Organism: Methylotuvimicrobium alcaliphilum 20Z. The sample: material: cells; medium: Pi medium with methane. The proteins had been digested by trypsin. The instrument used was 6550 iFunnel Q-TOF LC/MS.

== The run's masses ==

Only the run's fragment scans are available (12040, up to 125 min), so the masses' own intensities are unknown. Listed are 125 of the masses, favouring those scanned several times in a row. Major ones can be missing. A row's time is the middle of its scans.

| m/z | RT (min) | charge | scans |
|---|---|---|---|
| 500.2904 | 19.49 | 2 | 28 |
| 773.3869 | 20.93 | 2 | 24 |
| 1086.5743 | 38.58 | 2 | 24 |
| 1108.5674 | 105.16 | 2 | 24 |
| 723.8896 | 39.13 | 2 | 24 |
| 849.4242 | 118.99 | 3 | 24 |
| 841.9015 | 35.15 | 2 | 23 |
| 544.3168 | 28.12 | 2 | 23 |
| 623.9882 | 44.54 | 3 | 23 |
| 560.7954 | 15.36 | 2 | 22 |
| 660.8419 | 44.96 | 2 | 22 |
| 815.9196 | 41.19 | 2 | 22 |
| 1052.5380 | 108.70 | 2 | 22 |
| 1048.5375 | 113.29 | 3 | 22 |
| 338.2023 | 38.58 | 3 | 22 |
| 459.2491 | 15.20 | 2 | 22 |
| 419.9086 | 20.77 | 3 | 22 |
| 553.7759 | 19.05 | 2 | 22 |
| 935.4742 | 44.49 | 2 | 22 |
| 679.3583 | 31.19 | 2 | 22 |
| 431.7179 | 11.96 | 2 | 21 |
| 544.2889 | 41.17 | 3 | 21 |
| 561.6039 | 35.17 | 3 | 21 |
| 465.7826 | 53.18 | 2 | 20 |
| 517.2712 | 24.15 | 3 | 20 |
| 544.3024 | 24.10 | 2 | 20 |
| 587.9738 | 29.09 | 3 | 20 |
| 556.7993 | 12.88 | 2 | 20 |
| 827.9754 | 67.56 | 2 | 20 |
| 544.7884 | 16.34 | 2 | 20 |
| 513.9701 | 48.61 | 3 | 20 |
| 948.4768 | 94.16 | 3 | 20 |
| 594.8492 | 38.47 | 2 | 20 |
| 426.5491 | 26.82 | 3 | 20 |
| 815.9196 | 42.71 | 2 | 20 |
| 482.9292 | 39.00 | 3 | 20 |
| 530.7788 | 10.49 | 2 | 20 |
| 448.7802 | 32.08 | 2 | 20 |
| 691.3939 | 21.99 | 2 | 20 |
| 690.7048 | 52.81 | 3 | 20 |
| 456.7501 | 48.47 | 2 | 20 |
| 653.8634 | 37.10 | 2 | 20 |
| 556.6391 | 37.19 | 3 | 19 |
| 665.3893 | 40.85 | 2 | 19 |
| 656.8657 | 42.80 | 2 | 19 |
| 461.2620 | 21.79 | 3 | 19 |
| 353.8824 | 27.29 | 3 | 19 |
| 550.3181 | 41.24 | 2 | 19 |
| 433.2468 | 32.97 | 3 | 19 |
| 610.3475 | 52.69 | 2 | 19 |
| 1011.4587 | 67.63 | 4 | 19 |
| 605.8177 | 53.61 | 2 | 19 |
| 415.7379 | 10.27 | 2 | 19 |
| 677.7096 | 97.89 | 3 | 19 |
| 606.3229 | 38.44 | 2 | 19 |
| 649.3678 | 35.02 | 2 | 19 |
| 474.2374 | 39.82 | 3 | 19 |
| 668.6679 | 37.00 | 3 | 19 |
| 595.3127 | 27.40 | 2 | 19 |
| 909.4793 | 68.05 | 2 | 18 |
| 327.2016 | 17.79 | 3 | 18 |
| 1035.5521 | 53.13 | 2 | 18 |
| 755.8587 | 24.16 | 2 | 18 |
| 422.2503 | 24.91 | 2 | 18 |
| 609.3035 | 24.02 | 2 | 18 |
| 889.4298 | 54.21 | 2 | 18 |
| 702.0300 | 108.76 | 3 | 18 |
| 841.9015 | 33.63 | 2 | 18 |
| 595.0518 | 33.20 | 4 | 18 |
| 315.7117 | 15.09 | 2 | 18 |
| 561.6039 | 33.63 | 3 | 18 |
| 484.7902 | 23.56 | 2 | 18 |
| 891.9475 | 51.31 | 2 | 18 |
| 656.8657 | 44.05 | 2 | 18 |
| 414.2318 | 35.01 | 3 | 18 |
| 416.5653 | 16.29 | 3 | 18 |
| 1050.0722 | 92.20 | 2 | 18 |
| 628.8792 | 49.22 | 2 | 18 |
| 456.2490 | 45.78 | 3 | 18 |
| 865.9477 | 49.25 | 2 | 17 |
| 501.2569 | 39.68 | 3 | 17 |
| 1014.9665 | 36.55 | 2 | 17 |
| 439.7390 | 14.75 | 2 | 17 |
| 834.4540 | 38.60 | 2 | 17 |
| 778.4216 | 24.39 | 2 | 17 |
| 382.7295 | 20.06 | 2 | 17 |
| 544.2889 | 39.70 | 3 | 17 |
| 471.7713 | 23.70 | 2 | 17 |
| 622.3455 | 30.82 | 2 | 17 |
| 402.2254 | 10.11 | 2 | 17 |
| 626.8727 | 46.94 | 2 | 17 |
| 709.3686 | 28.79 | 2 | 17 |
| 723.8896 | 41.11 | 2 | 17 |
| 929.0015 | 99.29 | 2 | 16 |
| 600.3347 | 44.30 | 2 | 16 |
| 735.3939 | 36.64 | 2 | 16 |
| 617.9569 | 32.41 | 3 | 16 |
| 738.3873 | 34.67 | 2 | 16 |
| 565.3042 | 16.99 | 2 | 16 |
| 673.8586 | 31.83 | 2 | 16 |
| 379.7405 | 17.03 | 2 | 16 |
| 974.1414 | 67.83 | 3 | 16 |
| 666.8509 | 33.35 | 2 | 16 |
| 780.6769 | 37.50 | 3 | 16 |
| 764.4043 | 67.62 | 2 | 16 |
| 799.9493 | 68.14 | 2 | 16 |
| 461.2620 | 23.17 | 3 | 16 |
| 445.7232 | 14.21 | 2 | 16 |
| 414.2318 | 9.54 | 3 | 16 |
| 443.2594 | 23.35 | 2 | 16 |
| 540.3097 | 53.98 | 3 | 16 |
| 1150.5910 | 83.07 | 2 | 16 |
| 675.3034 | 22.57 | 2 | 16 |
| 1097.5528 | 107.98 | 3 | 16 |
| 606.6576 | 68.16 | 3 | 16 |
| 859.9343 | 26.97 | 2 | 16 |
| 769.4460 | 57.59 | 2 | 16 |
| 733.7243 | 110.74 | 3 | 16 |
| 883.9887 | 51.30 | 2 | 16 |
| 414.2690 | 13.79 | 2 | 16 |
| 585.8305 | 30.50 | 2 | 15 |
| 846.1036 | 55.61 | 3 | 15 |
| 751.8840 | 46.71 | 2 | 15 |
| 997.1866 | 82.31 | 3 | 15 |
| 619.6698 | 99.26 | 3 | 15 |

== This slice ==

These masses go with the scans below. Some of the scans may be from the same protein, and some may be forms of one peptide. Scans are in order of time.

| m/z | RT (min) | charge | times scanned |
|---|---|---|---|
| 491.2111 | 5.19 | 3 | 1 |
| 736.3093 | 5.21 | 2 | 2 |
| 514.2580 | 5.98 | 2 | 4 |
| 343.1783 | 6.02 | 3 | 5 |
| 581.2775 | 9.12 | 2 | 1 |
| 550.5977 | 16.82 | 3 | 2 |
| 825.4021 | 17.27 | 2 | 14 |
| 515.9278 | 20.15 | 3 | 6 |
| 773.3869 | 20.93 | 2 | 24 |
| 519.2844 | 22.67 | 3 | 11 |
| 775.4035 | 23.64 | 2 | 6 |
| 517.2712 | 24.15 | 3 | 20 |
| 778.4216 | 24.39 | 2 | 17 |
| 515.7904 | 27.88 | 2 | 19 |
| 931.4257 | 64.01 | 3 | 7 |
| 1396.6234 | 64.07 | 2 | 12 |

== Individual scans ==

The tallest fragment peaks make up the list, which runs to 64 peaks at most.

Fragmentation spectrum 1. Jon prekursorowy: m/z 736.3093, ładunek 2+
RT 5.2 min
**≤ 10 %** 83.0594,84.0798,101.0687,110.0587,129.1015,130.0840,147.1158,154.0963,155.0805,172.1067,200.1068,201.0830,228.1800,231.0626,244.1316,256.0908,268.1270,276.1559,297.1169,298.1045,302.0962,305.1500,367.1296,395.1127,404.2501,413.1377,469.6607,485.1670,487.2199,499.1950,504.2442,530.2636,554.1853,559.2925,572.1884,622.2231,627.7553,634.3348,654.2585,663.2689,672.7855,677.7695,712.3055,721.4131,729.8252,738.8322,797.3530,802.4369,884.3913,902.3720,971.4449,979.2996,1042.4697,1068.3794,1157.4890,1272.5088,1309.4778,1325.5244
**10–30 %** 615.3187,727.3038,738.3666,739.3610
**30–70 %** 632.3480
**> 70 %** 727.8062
Rank 1: QADDASSDYDKEK - secure, 99%
Peaks accounted for: 84.08 is imm K-NH3, 129.10 is y1-H2O, 130.08 is y1-NH3, 172.11 is a2, 200.11 is b2, 231.06 is int DD, 244.13 is int DK, 276.16 is y2, 297.12 is b3-H2O, 298.10 is b3-NH3, 302.10 is int ADD, 404.25 is y3, 413.14 is b4-NH3, 627.76 is y11-H2O 2+, 654.26 is b12-H2O 2+, 663.27 is b12 2+, 727.30 is p-H2O 2+, 727.81 is p-NH3 2+, 797.35 is y6, 884.39 is y7, 971.44 is y8, 1042.47 is y9, 1068.38 is b10, 1157.49 is y10, 1272.51 is y11, 1325.52 is b12

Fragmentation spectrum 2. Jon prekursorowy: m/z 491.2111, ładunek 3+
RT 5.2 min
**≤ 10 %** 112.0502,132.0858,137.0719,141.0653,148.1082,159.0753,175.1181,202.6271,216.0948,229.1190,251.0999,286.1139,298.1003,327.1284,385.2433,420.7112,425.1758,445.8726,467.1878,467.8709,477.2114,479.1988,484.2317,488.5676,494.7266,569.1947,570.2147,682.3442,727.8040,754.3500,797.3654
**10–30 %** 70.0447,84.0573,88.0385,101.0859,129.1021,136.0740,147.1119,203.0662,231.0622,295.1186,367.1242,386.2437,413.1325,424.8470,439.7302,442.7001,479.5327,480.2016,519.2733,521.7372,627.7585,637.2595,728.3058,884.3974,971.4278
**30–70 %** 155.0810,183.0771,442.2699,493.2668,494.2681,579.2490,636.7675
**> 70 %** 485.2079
Same neutral mass as scan 1, in a different charge state and at about the same time. Recurring here: scan 1's y6, y7 and y8.
Rank 1: QADDASSDYDKEK - secure, 99%
Peaks accounted for: 88.04 is imm D, 129.10 is y1-H2O, 136.07 is imm Y, 141.07 is int AS-H2O, 147.11 is y1, 159.08 is int AS, 183.08 is b2-NH3, 202.63 is y3 2+, 203.07 is int SD, 231.06 is int DD, 298.10 is b3-NH3, 386.24 is y3-H2O, 413.13 is b4-NH3, 424.85 is y11 3+, 442.70 is y7 2+, 477.21 is y8-H2O 2+, 485.21 is p-H2O 3+, 519.27 is y4, 521.74 is y9 2+, 570.21 is b6-H2O, 579.25 is y10 2+, 627.76 is y11-H2O 2+, 636.77 is y11 2+, 682.34 is y5, 797.37 is y6, 884.40 is y7, 971.43 is y8

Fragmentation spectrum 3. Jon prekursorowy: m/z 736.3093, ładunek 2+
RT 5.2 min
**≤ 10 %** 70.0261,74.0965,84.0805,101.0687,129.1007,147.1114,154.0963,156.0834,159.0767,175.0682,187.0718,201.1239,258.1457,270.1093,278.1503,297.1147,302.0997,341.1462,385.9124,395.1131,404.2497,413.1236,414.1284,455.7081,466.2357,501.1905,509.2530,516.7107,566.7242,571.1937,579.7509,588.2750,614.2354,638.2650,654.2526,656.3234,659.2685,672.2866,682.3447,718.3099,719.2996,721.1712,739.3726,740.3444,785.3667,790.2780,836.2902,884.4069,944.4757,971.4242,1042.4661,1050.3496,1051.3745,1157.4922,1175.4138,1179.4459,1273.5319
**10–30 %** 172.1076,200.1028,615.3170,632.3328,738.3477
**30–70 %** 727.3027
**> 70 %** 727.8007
Same precursor as scan 1 and at about the same time. The peaks in common include scan 1's b2, y3, y7, y8, y9 and y10.
Rank 1: QADDASSDYDKEK - secure, 99%
Peaks accounted for: 84.08 is imm K-NH3, 129.10 is y1-H2O, 147.11 is y1, 159.08 is int AS, 172.11 is a2, 187.07 is int AD, 200.10 is b2, 258.15 is y2-H2O, 297.11 is b3-H2O, 302.10 is int ADD, 404.25 is y3, 413.12 is b4-NH3, 501.19 is b5, 571.19 is b6-NH3, 654.25 is b12-H2O 2+, 672.29 is y12 2+, 682.34 is y5, 727.30 is p-H2O 2+, 727.80 is p-NH3 2+, 790.28 is b8, 884.41 is y7, 971.42 is y8, 1042.47 is y9, 1050.35 is b10-H2O, 1157.49 is y10, 1179.45 is b11-NH3

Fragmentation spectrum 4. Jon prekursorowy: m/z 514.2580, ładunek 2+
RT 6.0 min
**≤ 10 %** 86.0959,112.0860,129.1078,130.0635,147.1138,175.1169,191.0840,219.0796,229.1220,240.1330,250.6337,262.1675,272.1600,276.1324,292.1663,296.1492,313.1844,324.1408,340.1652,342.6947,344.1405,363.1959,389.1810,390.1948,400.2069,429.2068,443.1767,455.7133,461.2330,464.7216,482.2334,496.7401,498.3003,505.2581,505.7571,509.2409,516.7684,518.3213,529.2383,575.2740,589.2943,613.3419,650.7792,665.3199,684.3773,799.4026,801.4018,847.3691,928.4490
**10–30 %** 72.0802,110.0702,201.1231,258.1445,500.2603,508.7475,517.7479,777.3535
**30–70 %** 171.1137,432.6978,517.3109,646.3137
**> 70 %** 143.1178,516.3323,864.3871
Rank 1: VEDALHSTR - secure, 99%
Peaks accounted for: 72.08 is imm V, 86.10 is imm L/I, 110.07 is imm H, 112.09 is imm R-NH3, 175.12 is y1, 201.12 is a2, 229.12 is b2, 250.63 is y4 2+, 342.69 is y6 2+, 344.14 is b3, 363.20 is y3, 400.21 is y7 2+, 464.72 is y8 2+, 500.26 is y4, 505.26 is p-H2O 2+, 505.76 is p-NH3 2+, 613.34 is y5, 665.32 is b6, 684.38 is y6, 799.40 is y7, 928.45 is y8

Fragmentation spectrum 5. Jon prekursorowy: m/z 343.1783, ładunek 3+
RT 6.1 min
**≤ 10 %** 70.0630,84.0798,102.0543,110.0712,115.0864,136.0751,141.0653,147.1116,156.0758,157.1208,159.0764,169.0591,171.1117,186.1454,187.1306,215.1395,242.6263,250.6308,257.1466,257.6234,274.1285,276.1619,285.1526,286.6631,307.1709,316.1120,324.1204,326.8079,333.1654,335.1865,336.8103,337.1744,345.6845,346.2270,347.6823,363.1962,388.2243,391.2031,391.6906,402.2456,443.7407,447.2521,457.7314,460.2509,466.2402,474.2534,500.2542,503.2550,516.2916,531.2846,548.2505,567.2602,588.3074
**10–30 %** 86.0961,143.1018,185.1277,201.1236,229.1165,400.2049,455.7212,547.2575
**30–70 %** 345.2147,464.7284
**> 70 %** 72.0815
Same neutral mass as scan 4, at another charge and at about the same time. Recurring here: scan 4's b2, y3, y4, y4 2+, y7 2+ and y8 2+.
Rank 1: VEDALHSTR - probable, 90%
Peaks accounted for: 72.08 is imm V, 86.10 is imm L/I, 102.05 is imm E, 110.07 is imm H, 185.13 is int AL, 201.12 is a2, 229.12 is b2, 250.63 is y4 2+, 276.16 is y2, 307.17 is y5 2+, 316.11 is int EDA, 333.17 is b6 2+, 337.17 is p-H2O 3+, 363.20 is y3, 391.20 is y7-H2O 2+, 391.69 is y7-NH3 2+, 400.20 is y7 2+, 455.72 is y8-H2O 2+, 464.73 is y8 2+, 500.25 is y4

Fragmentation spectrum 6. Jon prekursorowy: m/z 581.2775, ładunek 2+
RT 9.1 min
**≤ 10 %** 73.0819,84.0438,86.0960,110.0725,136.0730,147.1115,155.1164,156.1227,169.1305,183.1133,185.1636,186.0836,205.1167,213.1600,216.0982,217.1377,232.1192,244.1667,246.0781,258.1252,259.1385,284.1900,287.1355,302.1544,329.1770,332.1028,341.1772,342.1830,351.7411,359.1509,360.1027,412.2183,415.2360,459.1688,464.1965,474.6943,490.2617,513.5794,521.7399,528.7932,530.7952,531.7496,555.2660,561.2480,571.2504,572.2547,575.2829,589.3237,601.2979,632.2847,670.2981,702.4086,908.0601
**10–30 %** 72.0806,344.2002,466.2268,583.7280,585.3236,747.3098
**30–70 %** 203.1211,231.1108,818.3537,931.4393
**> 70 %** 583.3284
Rank 1: VMIADAPSDDK - secure, 99%
Peaks accounted for: 72.08 is imm V, 86.10 is imm L/I, 147.11 is y1, 203.12 is a2, 344.20 is b3, 359.15 is y3-H2O, 415.24 is b4, 464.20 is y4, 466.23 is y9 2+, 531.75 is y10 2+, 561.25 is y5, 601.30 is b6, 632.28 is y6, 747.31 is y7, 818.35 is y8, 931.44 is y9

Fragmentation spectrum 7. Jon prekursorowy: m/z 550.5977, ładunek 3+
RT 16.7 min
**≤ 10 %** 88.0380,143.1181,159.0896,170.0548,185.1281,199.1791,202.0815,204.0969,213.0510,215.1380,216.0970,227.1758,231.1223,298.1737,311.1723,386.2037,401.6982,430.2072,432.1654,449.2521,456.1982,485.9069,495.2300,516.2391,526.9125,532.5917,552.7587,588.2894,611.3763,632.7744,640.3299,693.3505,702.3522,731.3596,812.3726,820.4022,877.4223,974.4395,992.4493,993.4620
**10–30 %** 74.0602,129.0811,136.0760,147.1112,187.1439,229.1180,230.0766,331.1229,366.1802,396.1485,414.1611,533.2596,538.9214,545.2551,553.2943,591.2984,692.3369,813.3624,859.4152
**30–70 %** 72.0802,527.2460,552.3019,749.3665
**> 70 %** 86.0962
Rank 1: DNTTIIDGAGTDESIK - secure, 99%
Peaks accounted for: 74.06 is y1 2+, 86.10 is imm L/I, 88.04 is a1, 147.11 is y1, 187.14 is int TI-CO, 199.18 is int II-CO, 202.08 is a2, 213.05 is b2-NH3, 215.14 is int TI, 216.10 is int NT, 227.18 is int II, 229.12 is int ID, 230.08 is b2, 331.12 is b3, 366.18 is y7-H2O 2+, 401.70 is y8-H2O 2+, 414.16 is b4-H2O, 430.21 is y9-H2O 2+, 432.17 is b4, 527.25 is b5-H2O, 545.26 is b5, 591.30 is y5, 640.33 is b6-H2O, 692.34 is y6, 702.35 is y14-NH3 2+, 731.36 is y7-H2O, 749.37 is y7, 812.37 is b8-H2O, 813.36 is b8-NH3, 820.40 is y8, 859.42 is y9-H2O, 877.42 is y9, 974.44 is y10-H2O, 992.45 is y10

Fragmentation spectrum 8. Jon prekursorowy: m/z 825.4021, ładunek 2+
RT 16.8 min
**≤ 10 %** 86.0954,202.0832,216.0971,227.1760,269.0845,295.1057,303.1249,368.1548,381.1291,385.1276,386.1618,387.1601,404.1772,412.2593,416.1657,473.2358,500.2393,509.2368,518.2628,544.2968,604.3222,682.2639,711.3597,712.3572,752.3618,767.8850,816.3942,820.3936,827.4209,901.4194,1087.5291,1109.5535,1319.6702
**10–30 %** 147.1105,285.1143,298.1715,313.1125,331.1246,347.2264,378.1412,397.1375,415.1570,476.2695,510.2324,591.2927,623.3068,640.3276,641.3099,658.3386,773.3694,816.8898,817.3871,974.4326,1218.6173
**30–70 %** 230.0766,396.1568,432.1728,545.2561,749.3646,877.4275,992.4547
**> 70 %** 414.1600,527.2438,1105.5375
The same neutral mass as scan 7, in a different charge state and at about the same time. The peaks in common include scan 7's b4, b5, y1, y5, y7, y8, y9 and y10.
Rank 1: DNTTIIDGAGTDESIK - probable, 90%
Peaks accounted for: 86.10 is imm L/I, 147.11 is y1, 202.08 is a2, 216.10 is int NT, 227.18 is int II, 230.08 is b2, 303.12 is a3, 313.11 is b3-H2O, 331.12 is b3, 347.23 is y3, 404.18 is a4, 414.16 is b4-H2O, 432.17 is b4, 476.27 is y4, 527.24 is b5-H2O, 545.26 is b5, 591.29 is y5, 640.33 is b6-H2O, 641.31 is b6-NH3, 658.34 is b6, 749.36 is y7, 767.89 is y15 2+, 773.37 is b7, 816.39 is p-H2O 2+, 816.89 is p-NH3 2+, 817.39 is p-NH3 2+ iso1, 820.39 is y8, 877.43 is y9, 901.42 is b9, 974.43 is y10-H2O, 992.45 is y10, 1087.53 is y11-H2O, 1105.54 is y11, 1218.62 is y12, 1319.67 is y13

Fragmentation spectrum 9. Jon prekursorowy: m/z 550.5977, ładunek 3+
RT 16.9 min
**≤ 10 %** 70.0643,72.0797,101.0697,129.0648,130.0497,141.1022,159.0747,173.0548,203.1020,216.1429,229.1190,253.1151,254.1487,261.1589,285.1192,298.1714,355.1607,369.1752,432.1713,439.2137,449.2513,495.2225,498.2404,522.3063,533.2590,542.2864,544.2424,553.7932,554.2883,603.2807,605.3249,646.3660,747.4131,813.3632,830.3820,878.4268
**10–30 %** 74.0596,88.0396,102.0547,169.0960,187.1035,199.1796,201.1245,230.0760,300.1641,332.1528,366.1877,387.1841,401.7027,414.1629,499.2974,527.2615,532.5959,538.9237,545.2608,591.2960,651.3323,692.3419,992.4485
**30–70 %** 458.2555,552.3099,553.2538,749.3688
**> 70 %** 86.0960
Same precursor as scan 7 and at about the same time. The peaks in common include scan 7's b2, b4, y1 2+, y5, y6, y7 and y10.
Rank 1: DNTTIIDGAGTDESIK - secure, 99%
Peaks accounted for: 74.06 is y1 2+, 86.10 is imm L/I, 88.04 is a1, 101.07 is int GA-CO, 102.05 is imm E, 129.06 is int GA, 159.07 is int GT, 173.05 is int DG, 201.12 is int SI, 203.10 is int TT, 229.12 is int ID, 230.08 is b2, 401.70 is y8-H2O 2+, 414.16 is b4-H2O, 432.17 is b4, 439.21 is y9 2+, 458.26 is y4-H2O, 591.30 is y5, 651.33 is y13-H2O 2+, 692.34 is y6, 749.37 is y7, 813.36 is b8-NH3, 830.38 is b8, 992.45 is y10

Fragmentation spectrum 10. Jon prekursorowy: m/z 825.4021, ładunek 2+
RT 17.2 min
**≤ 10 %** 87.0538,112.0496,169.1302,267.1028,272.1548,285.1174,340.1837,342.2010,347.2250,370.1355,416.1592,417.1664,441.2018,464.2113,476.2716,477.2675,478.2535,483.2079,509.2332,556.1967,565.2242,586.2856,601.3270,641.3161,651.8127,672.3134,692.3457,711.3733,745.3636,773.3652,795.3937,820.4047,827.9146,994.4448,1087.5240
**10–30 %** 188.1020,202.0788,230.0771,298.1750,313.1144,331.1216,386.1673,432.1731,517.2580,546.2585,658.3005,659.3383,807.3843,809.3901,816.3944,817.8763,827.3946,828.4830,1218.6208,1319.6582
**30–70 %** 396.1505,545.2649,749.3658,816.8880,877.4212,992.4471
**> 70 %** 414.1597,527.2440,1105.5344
The same precursor as scan 8 and at about the same time. Shared peaks include scan 8's y4, y7, y8, y9, y10, y11, y12 and y13.
Rank 1: DNTTIIDGAGTDESIK - probable, 90%
Peaks accounted for: 87.05 is imm N, 202.08 is a2, 230.08 is b2, 313.11 is b3-H2O, 331.12 is b3, 342.20 is int IID, 347.23 is y3, 414.16 is b4-H2O, 432.17 is b4, 476.27 is y4, 517.26 is a5, 527.24 is b5-H2O, 545.26 is b5, 641.32 is b6-NH3, 651.81 is y13-NH3 2+, 692.35 is y6, 749.37 is y7, 773.37 is b7, 816.39 is p-H2O 2+, 816.89 is p-NH3 2+, 820.40 is y8, 877.42 is y9, 992.45 is y10, 1087.52 is y11-H2O, 1105.53 is y11, 1218.62 is y12, 1319.66 is y13

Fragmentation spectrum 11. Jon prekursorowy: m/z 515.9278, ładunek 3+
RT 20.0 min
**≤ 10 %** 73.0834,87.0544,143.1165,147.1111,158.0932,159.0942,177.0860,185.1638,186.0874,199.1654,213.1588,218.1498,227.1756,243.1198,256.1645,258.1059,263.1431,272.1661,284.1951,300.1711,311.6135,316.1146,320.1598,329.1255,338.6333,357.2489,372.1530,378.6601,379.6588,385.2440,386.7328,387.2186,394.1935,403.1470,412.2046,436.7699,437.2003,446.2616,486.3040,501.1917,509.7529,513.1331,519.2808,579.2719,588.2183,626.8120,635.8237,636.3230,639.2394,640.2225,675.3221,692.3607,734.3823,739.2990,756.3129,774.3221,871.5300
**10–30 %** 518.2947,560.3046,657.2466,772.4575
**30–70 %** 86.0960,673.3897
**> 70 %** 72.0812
Rank 1: NAGEESSVVLNEVAK - secure, 99%
Peaks accounted for: 72.08 is imm V, 73.08 is imm V iso1, 86.10 is imm L/I, 87.05 is a1, 147.11 is y1, 158.09 is a2, 185.16 is int VL-CO, 186.09 is b2, 213.16 is int VL, 218.15 is y2, 316.11 is int GEE, 372.15 is b4, 386.73 is y7 2+, 403.15 is int GEES, 446.26 is y4, 501.19 is b5, 560.30 is y5, 657.25 is b7-H2O, 673.39 is y6, 756.31 is b8-H2O, 772.46 is y7, 774.32 is b8, 871.53 is y8

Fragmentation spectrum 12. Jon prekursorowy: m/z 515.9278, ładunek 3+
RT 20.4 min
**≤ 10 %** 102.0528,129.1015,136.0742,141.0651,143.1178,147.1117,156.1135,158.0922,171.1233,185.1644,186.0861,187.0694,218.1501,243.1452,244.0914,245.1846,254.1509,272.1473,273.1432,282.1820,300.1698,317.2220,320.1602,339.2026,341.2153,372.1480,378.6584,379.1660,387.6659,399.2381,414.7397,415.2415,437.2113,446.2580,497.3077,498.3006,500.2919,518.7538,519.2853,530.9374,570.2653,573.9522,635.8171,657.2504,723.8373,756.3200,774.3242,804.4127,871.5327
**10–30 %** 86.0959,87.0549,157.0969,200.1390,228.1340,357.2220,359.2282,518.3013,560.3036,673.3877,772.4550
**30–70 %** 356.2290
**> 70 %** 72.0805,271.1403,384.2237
Same precursor as scan 11 and at about the same time. Recurring here: that scan's b8, y1, y2, y4, y5, y6, y7 and y8.
Rank 1: NAGEESSVVLNEVAK - secure, 99%
Peaks accounted for: 72.08 is imm V, 86.10 is imm L/I, 87.05 is a1, 129.10 is y1-H2O, 147.11 is y1, 158.09 is a2, 186.09 is b2, 200.14 is y2-H2O, 218.15 is y2, 272.15 is y5-NH3 2+, 317.22 is y3, 372.15 is b4, 446.26 is y4, 560.30 is y5, 657.25 is b7-H2O, 673.39 is y6, 756.32 is b8-H2O, 772.46 is y7, 774.32 is b8, 871.53 is y8

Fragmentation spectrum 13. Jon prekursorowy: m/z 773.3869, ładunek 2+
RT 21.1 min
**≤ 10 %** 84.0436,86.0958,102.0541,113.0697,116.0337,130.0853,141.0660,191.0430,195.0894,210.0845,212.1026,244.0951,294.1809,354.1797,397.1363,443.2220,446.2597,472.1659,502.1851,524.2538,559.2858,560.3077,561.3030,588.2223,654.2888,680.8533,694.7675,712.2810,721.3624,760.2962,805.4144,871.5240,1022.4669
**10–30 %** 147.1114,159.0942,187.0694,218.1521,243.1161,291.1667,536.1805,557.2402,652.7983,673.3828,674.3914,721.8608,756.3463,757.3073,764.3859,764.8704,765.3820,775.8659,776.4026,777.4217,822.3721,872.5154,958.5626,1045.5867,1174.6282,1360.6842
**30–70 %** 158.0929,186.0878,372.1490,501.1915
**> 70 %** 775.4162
Same neutral mass as scan 11, in a different charge state. Shared peaks include scan 11's b4, b5, y1, y2, y4, y5, y6 and y8.
Rank 1: NAGEESSVVLNEVAK - secure, 99%
Peaks accounted for: 84.04 is imm E-H2O, 86.10 is imm L/I, 102.05 is imm E, 130.09 is y1-NH3, 147.11 is y1, 158.09 is a2, 186.09 is b2, 187.07 is int GE, 218.15 is y2, 372.15 is b4, 446.26 is y4, 501.19 is b5, 560.31 is y5, 588.22 is b6, 673.38 is y6, 680.85 is y13 2+, 757.31 is b8-NH3, 764.39 is p-H2O 2+, 764.87 is p-NH3 2+, 871.52 is y8, 958.56 is y9, 1045.59 is y10, 1174.63 is y11, 1360.68 is y13

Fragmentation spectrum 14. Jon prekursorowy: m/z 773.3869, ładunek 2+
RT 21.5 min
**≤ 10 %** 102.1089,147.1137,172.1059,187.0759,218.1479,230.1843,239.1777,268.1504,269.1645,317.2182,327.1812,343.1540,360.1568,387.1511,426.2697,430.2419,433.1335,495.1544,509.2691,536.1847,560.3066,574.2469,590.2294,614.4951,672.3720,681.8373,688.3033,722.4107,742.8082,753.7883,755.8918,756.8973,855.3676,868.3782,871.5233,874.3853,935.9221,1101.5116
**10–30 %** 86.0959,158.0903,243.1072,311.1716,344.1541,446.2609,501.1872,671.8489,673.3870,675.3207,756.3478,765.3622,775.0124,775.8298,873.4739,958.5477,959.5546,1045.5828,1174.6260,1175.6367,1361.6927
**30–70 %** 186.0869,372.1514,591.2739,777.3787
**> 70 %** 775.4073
The same precursor as scan 13 and at about the same time. Shared peaks include scan 13's y2, y4, y5, y6, y8, y9, y10 and y11.
Rank 1: NAGEESSVVLNEVAK - secure, 99%
Peaks accounted for: 86.10 is imm L/I, 147.11 is y1, 158.09 is a2, 186.09 is b2, 218.15 is y2, 243.11 is b3, 317.22 is y3, 344.15 is a4, 372.15 is b4, 387.15 is int AGEE, 426.27 is int VVLN, 446.26 is y4, 501.19 is b5, 560.31 is y5, 671.85 is y13-H2O 2+, 673.39 is y6, 855.37 is b9-H2O, 871.52 is y8, 958.55 is y9, 1045.58 is y10, 1174.63 is y11, 1175.64 is y11 iso1

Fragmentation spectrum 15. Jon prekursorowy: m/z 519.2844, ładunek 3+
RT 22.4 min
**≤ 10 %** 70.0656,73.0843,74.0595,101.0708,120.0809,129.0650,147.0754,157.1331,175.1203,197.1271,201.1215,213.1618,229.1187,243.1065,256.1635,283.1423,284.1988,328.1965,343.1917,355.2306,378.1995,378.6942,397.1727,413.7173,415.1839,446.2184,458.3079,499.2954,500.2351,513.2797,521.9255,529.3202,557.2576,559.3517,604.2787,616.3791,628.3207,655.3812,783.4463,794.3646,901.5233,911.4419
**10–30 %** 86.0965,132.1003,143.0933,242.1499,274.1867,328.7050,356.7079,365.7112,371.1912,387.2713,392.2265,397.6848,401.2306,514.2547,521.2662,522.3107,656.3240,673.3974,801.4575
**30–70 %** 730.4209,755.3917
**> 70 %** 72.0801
Rank 1: AAVEEGVVAGGGTALVR - secure, 99%
Peaks accounted for: 72.08 is imm V, 73.08 is imm V iso1, 74.06 is imm T, 86.10 is imm L/I, 101.07 is int AG-CO, 129.07 is int AG, 175.12 is y1, 201.12 is int VE-CO, 229.12 is int VE, 242.15 is b3, 243.11 is int AGGG, 256.16 is int GVV, 274.19 is y2, 284.20 is int ALV, 328.20 is y7-H2O 2+, 356.71 is y8-H2O 2+, 365.71 is y8 2+, 371.19 is b4, 387.27 is y3, 392.23 is y9-H2O 2+, 401.23 is y9 2+, 415.18 is int VEEG, 458.31 is y4, 500.24 is b5, 513.28 is p-H2O 3+, 557.26 is b6, 559.35 is y5, 616.38 is y6, 655.38 is y7-H2O, 656.32 is b7, 673.40 is y7, 730.42 is y8, 755.39 is b8, 783.45 is y9-H2O, 801.46 is y9

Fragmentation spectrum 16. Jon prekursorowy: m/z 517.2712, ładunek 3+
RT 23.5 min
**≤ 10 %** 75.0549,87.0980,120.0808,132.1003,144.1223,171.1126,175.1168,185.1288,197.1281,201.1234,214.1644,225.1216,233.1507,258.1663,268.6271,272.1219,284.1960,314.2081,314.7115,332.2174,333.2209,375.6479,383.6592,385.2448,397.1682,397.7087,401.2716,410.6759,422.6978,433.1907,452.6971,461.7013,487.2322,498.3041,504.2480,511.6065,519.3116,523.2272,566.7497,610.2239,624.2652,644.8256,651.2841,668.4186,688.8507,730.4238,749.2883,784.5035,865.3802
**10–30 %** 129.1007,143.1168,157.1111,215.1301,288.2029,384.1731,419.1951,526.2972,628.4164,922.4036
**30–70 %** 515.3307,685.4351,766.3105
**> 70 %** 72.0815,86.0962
Rank 1: GVNHDQDVGINILR - secure, 99%
Peaks accounted for: 72.08 is imm V, 86.10 is imm L/I, 87.10 is imm L/I iso1, 129.10 is a2, 143.12 is int GI-CO, 144.12 is int GI-CO iso1, 171.11 is int GI, 175.12 is y1, 258.17 is y4 2+, 272.12 is int DVG, 288.20 is y2, 314.71 is y5 2+, 383.66 is b7 2+, 433.19 is b8 2+, 452.70 is b9-H2O 2+, 461.70 is b9 2+, 498.30 is y4-NH3, 511.61 is p-NH3 3+, 515.33 is y4, 523.23 is b5, 566.75 is b11-NH3 2+, 628.42 is y5, 651.28 is b6, 668.42 is y6-NH3, 685.44 is y6, 688.85 is y12-NH3 2+, 749.29 is b7-NH3, 766.31 is b7, 784.50 is y7, 865.38 is b8, 922.40 is b9

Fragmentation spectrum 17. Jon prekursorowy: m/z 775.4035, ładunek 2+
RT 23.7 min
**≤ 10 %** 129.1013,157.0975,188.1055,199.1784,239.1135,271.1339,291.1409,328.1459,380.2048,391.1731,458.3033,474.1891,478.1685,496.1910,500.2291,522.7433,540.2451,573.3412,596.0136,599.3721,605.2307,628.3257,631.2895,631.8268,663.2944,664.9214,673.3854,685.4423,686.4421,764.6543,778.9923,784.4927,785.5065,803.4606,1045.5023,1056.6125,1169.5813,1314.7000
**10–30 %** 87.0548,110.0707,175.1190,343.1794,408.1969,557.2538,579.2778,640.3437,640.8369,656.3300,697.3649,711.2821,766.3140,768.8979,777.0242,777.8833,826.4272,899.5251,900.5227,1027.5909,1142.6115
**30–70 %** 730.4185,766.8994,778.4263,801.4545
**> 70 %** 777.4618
Same neutral mass as scan 16, in a different charge state and at about the same time. Shared peaks include scan 16's b7, y1 and y6.
Rank 1: GVNHDQDVGINILR - secure, 99%
Peaks accounted for: 87.05 is imm N, 110.07 is imm H, 129.10 is a2, 157.10 is b2, 175.12 is y1, 380.20 is a4, 391.17 is b4-NH3, 408.20 is b4, 631.83 is y11-NH3 2+, 640.34 is y11 2+, 685.44 is y6, 697.36 is y12 2+, 766.31 is b7, 766.90 is p-NH3 2+, 899.53 is y8, 1027.59 is y9, 1142.61 is y10

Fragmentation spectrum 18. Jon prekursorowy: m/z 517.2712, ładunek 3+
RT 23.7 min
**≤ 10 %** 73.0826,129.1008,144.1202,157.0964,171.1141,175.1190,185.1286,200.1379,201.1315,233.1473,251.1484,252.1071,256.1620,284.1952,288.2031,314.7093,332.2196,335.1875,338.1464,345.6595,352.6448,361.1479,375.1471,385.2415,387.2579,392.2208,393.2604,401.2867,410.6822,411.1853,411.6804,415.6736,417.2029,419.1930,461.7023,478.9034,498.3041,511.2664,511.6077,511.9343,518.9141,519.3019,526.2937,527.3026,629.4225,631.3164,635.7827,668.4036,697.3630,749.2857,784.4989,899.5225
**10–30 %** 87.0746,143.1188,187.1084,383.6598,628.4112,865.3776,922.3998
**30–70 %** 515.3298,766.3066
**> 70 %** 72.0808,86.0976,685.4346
The same precursor as scan 16 and at about the same time. The peaks in common include scan 16's b9 2+, y1, y2, y4, y5, y5 2+, y6 and y7.
Rank 1: GVNHDQDVGINILR - secure, 99%
Peaks accounted for: 72.08 is imm V, 86.10 is imm L/I, 129.10 is a2, 143.12 is int GI-CO, 157.10 is b2, 171.11 is int GI, 175.12 is y1, 252.11 is int NH, 288.20 is y2, 314.71 is y5 2+, 375.15 is b7-NH3 2+, 383.66 is b7 2+, 401.29 is y3, 461.70 is b9 2+, 498.30 is y4-NH3, 511.27 is p-H2O 3+, 515.33 is y4, 628.41 is y5, 668.40 is y6-NH3, 685.43 is y6, 697.36 is y12 2+, 749.29 is b7-NH3, 766.31 is b7, 784.50 is y7, 865.38 is b8, 899.52 is y8, 922.40 is b9

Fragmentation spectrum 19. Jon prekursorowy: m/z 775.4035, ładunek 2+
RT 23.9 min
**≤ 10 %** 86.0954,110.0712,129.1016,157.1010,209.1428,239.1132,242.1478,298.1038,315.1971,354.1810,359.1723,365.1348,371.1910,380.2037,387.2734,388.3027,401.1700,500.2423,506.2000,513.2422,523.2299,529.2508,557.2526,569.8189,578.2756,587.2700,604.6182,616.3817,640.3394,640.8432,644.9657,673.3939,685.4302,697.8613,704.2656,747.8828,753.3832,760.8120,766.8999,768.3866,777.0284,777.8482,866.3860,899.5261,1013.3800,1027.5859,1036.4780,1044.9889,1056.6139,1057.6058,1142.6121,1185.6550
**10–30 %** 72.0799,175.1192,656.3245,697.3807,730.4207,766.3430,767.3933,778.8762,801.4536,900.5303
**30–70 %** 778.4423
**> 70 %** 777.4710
The same precursor as scan 17 and at about the same time. Shared peaks include scan 17's y1, y6, y8, y9, y10 and y11 2+.
Rank 1: GVNHDQDVGINILR - probable, 90%
Peaks accounted for: 72.08 is imm V, 86.10 is imm L/I, 110.07 is imm H, 129.10 is a2, 175.12 is y1, 506.20 is b5-NH3, 523.23 is b5, 640.34 is y11 2+, 640.84 is y11 2+ iso1, 685.43 is y6, 766.90 is p-NH3 2+, 899.53 is y8, 1027.59 is y9, 1142.61 is y10

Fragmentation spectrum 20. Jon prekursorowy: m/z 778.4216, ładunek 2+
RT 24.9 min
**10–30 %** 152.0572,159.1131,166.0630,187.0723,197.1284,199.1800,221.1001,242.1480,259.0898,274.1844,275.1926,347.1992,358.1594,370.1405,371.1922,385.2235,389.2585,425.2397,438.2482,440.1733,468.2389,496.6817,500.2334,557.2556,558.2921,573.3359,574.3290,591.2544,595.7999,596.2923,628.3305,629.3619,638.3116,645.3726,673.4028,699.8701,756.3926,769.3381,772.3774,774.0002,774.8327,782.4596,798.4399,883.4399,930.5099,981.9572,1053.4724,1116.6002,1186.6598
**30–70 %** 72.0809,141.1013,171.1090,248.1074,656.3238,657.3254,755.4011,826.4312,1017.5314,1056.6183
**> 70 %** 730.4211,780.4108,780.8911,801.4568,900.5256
The same neutral mass as scan 15, at another charge, but 3 min later. The peaks in common include that scan's b5, b6, b7, b8, y2, y7, y8 and y9.
Rank 1: AAVEEGVVAGGGTALVR - secure, 99%
Peaks accounted for: 72.08 is imm V, 242.15 is b3, 274.18 is y2, 358.16 is int VEE, 371.19 is b4, 500.23 is b5, 557.26 is b6, 628.33 is a7, 638.31 is b7-H2O, 656.32 is b7, 673.40 is y7, 730.42 is y8, 755.40 is b8, 798.44 is a9, 801.46 is y9, 826.43 is b9, 883.44 is b10, 900.53 is y10, 1056.62 is y12

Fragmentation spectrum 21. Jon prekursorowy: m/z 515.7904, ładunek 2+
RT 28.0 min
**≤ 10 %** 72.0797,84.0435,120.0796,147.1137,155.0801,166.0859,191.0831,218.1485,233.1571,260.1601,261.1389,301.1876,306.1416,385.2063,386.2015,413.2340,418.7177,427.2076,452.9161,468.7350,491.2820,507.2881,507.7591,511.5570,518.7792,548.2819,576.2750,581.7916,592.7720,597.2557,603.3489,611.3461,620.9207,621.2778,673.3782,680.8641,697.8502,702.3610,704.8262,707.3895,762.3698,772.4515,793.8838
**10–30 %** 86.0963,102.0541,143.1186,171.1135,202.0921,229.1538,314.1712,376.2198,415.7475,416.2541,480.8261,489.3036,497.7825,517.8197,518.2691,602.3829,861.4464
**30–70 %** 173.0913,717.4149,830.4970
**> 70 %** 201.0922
Rank 1: AELDLLGTAK - secure, 99%
Peaks accounted for: 84.04 is imm E-H2O, 86.10 is imm L/I, 102.05 is imm E, 147.11 is y1, 173.09 is a2, 218.15 is y2, 301.19 is y3-H2O, 314.17 is b3, 376.22 is y4, 415.75 is y8 2+, 489.30 is y5, 602.38 is y6, 717.41 is y7, 830.50 is y8

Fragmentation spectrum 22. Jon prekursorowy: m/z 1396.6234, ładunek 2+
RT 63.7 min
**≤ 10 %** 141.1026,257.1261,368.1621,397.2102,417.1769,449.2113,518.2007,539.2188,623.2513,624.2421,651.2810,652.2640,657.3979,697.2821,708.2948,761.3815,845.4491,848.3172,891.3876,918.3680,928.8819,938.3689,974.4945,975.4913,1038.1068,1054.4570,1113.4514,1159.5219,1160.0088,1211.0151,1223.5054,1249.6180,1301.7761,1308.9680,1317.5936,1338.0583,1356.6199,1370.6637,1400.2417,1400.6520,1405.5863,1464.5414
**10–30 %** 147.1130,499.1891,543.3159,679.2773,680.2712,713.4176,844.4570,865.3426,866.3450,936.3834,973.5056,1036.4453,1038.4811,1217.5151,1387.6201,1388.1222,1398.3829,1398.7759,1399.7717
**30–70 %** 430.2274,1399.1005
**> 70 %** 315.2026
Rank 1: GTGNFGYNAATGEYGDMIEMGILDPAK - probable, 90%
Peaks accounted for: 147.11 is y1, 257.13 is int NAA, 315.20 is y3, 368.16 is int FGY, 397.21 is int LDPA, 417.18 is int GDMI, 430.23 is y4, 543.32 is y5, 679.28 is b7-H2O, 680.27 is b7-NH3, 697.28 is b7, 713.42 is y7, 844.46 is y8, 865.34 is b9-NH3, 866.35 is b9-NH3 iso1, 936.38 is b10-NH3, 973.51 is y9, 1036.45 is b11-H2O, 1054.46 is b11, 1223.51 is b13-NH3, 1317.59 is y25 2+, 1387.62 is p-H2O 2+, 1388.12 is p-NH3 2+

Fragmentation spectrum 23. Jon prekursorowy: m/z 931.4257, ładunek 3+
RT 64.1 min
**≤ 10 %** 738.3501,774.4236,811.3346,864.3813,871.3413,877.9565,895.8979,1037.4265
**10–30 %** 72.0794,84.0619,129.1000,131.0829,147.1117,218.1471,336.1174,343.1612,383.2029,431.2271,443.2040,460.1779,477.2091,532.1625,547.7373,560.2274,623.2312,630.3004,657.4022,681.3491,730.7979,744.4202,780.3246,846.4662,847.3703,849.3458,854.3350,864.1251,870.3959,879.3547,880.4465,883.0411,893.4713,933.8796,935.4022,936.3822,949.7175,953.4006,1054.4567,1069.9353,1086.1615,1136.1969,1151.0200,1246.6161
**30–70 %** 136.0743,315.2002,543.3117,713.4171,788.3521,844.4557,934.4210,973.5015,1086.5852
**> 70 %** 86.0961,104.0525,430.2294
Same neutral mass as scan 22, at another charge and at about the same time. Shared peaks include scan 22's b11, y1, y3, y4, y5, y7, y8 and y9.
Rank 1: GTGNFGYNAATGEYGDMIEMGILDPAK - probable, 90%
Peaks accounted for: 86.10 is imm L/I, 104.05 is imm M, 131.08 is a2, 136.07 is imm Y, 147.11 is y1, 218.15 is y2, 315.20 is y3, 336.12 is int YGD, 430.23 is y4, 460.18 is b5-NH3, 477.21 is b5, 543.31 is y5, 713.42 is y7, 811.33 is b8, 844.46 is y8, 935.40 is b10-H2O, 936.38 is b10-NH3, 953.40 is b10, 973.50 is y9, 1037.43 is b11-NH3, 1054.46 is b11, 1086.59 is y10

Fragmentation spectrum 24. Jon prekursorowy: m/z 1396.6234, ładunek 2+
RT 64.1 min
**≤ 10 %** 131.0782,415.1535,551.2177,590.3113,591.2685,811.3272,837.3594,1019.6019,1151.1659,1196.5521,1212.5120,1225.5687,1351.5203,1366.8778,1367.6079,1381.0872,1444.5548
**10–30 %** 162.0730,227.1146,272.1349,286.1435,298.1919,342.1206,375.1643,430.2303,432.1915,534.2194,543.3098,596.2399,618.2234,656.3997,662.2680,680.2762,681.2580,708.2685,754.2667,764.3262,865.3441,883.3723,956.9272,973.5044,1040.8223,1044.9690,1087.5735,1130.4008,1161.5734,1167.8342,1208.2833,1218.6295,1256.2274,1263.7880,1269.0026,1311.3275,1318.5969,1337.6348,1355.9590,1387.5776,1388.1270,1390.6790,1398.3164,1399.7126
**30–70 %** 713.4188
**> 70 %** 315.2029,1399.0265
The same precursor as scan 22 and at about the same time. Recurring here: that scan's y3, y4, y5, y7 and y9.
Rank 1: GTGNFGYNAATGEYGDMIEMGILDPAK - probable, 90%
Peaks accounted for: 315.20 is y3, 430.23 is y4, 543.31 is y5, 656.40 is y6, 713.42 is y7, 865.34 is b9-NH3, 973.50 is y9, 1388.13 is p-NH3 2+

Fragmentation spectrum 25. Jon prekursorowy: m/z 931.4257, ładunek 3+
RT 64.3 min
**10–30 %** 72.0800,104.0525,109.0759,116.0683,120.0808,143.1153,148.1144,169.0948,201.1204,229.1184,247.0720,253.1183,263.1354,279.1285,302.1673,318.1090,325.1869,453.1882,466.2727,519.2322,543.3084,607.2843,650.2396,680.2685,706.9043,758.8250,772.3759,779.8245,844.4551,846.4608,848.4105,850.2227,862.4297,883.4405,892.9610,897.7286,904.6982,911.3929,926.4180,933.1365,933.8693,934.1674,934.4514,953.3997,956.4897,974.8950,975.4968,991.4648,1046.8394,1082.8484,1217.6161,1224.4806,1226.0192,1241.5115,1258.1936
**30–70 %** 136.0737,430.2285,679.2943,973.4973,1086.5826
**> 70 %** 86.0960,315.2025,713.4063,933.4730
The same precursor as scan 23 and at about the same time. Shared peaks include that scan's b10, y3, y4, y5, y7, y8, y9 and y10.
Rank 1: GTGNFGYNAATGEYGDMIEMGILDPAK - probable, 90%
Peaks accounted for: 86.10 is imm L/I, 104.05 is imm M, 120.08 is imm F, 136.07 is imm Y, 169.09 is int PA, 201.12 is y2-NH3, 229.12 is int LD, 247.07 is int DM, 315.20 is y3, 318.11 is int EMG, 430.23 is y4, 543.31 is y5, 679.29 is b7-H2O, 680.27 is b7-NH3, 713.41 is y7, 844.46 is y8, 953.40 is b10, 956.49 is y9-NH3, 973.50 is y9, 991.46 is y19 2+, 1086.58 is y10, 1217.62 is y11

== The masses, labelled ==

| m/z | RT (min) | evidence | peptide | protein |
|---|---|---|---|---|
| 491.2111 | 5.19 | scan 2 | QADDASSDYDKEK | groL |
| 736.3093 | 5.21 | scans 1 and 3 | QADDASSDYDKEK | groL |
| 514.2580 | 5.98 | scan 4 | VEDALHSTR | groL |
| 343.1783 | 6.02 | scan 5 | VEDALHSTR | groL |
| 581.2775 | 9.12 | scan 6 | VMIADAPSDDK | groL |
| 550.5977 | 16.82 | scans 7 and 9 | DNTTIIDGAGTDESIK | groL |
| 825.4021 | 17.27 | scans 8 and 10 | DNTTIIDGAGTDESIK | groL |
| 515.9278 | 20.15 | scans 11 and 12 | NAGEESSVVLNEVAK | groL |
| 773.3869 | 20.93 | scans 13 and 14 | NAGEESSVVLNEVAK | groL |
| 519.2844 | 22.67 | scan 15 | AAVEEGVVAGGGTALVR | groL |
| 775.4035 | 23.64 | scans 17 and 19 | GVNHDQDVGINILR | groL |
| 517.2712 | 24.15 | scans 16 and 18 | GVNHDQDVGINILR | groL |
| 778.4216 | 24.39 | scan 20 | AAVEEGVVAGGGTALVR | groL |
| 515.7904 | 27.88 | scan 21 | AELDLLGTAK | groL |
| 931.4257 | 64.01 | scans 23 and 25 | GTGNFGYNAATGEYGDMIEMGILDPAK | groL |
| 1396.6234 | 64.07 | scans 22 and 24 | GTGNFGYNAATGEYGDMIEMGILDPAK | groL |

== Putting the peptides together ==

- Scans 1, 2, 3, 4, 5, 6, 7, 8, 9, 10, 11, 12, 13, 14, 15, 16, 17, 18, 19, 20, 21, 22, 23, 24 and 25: 9 peptides of Chaperonin GroEL (groL, G4SW72). These scans cover residues 312-321, 328-343, 352-364, 396-421, 431-444, 457-498 and 519-529 of its 552 residues.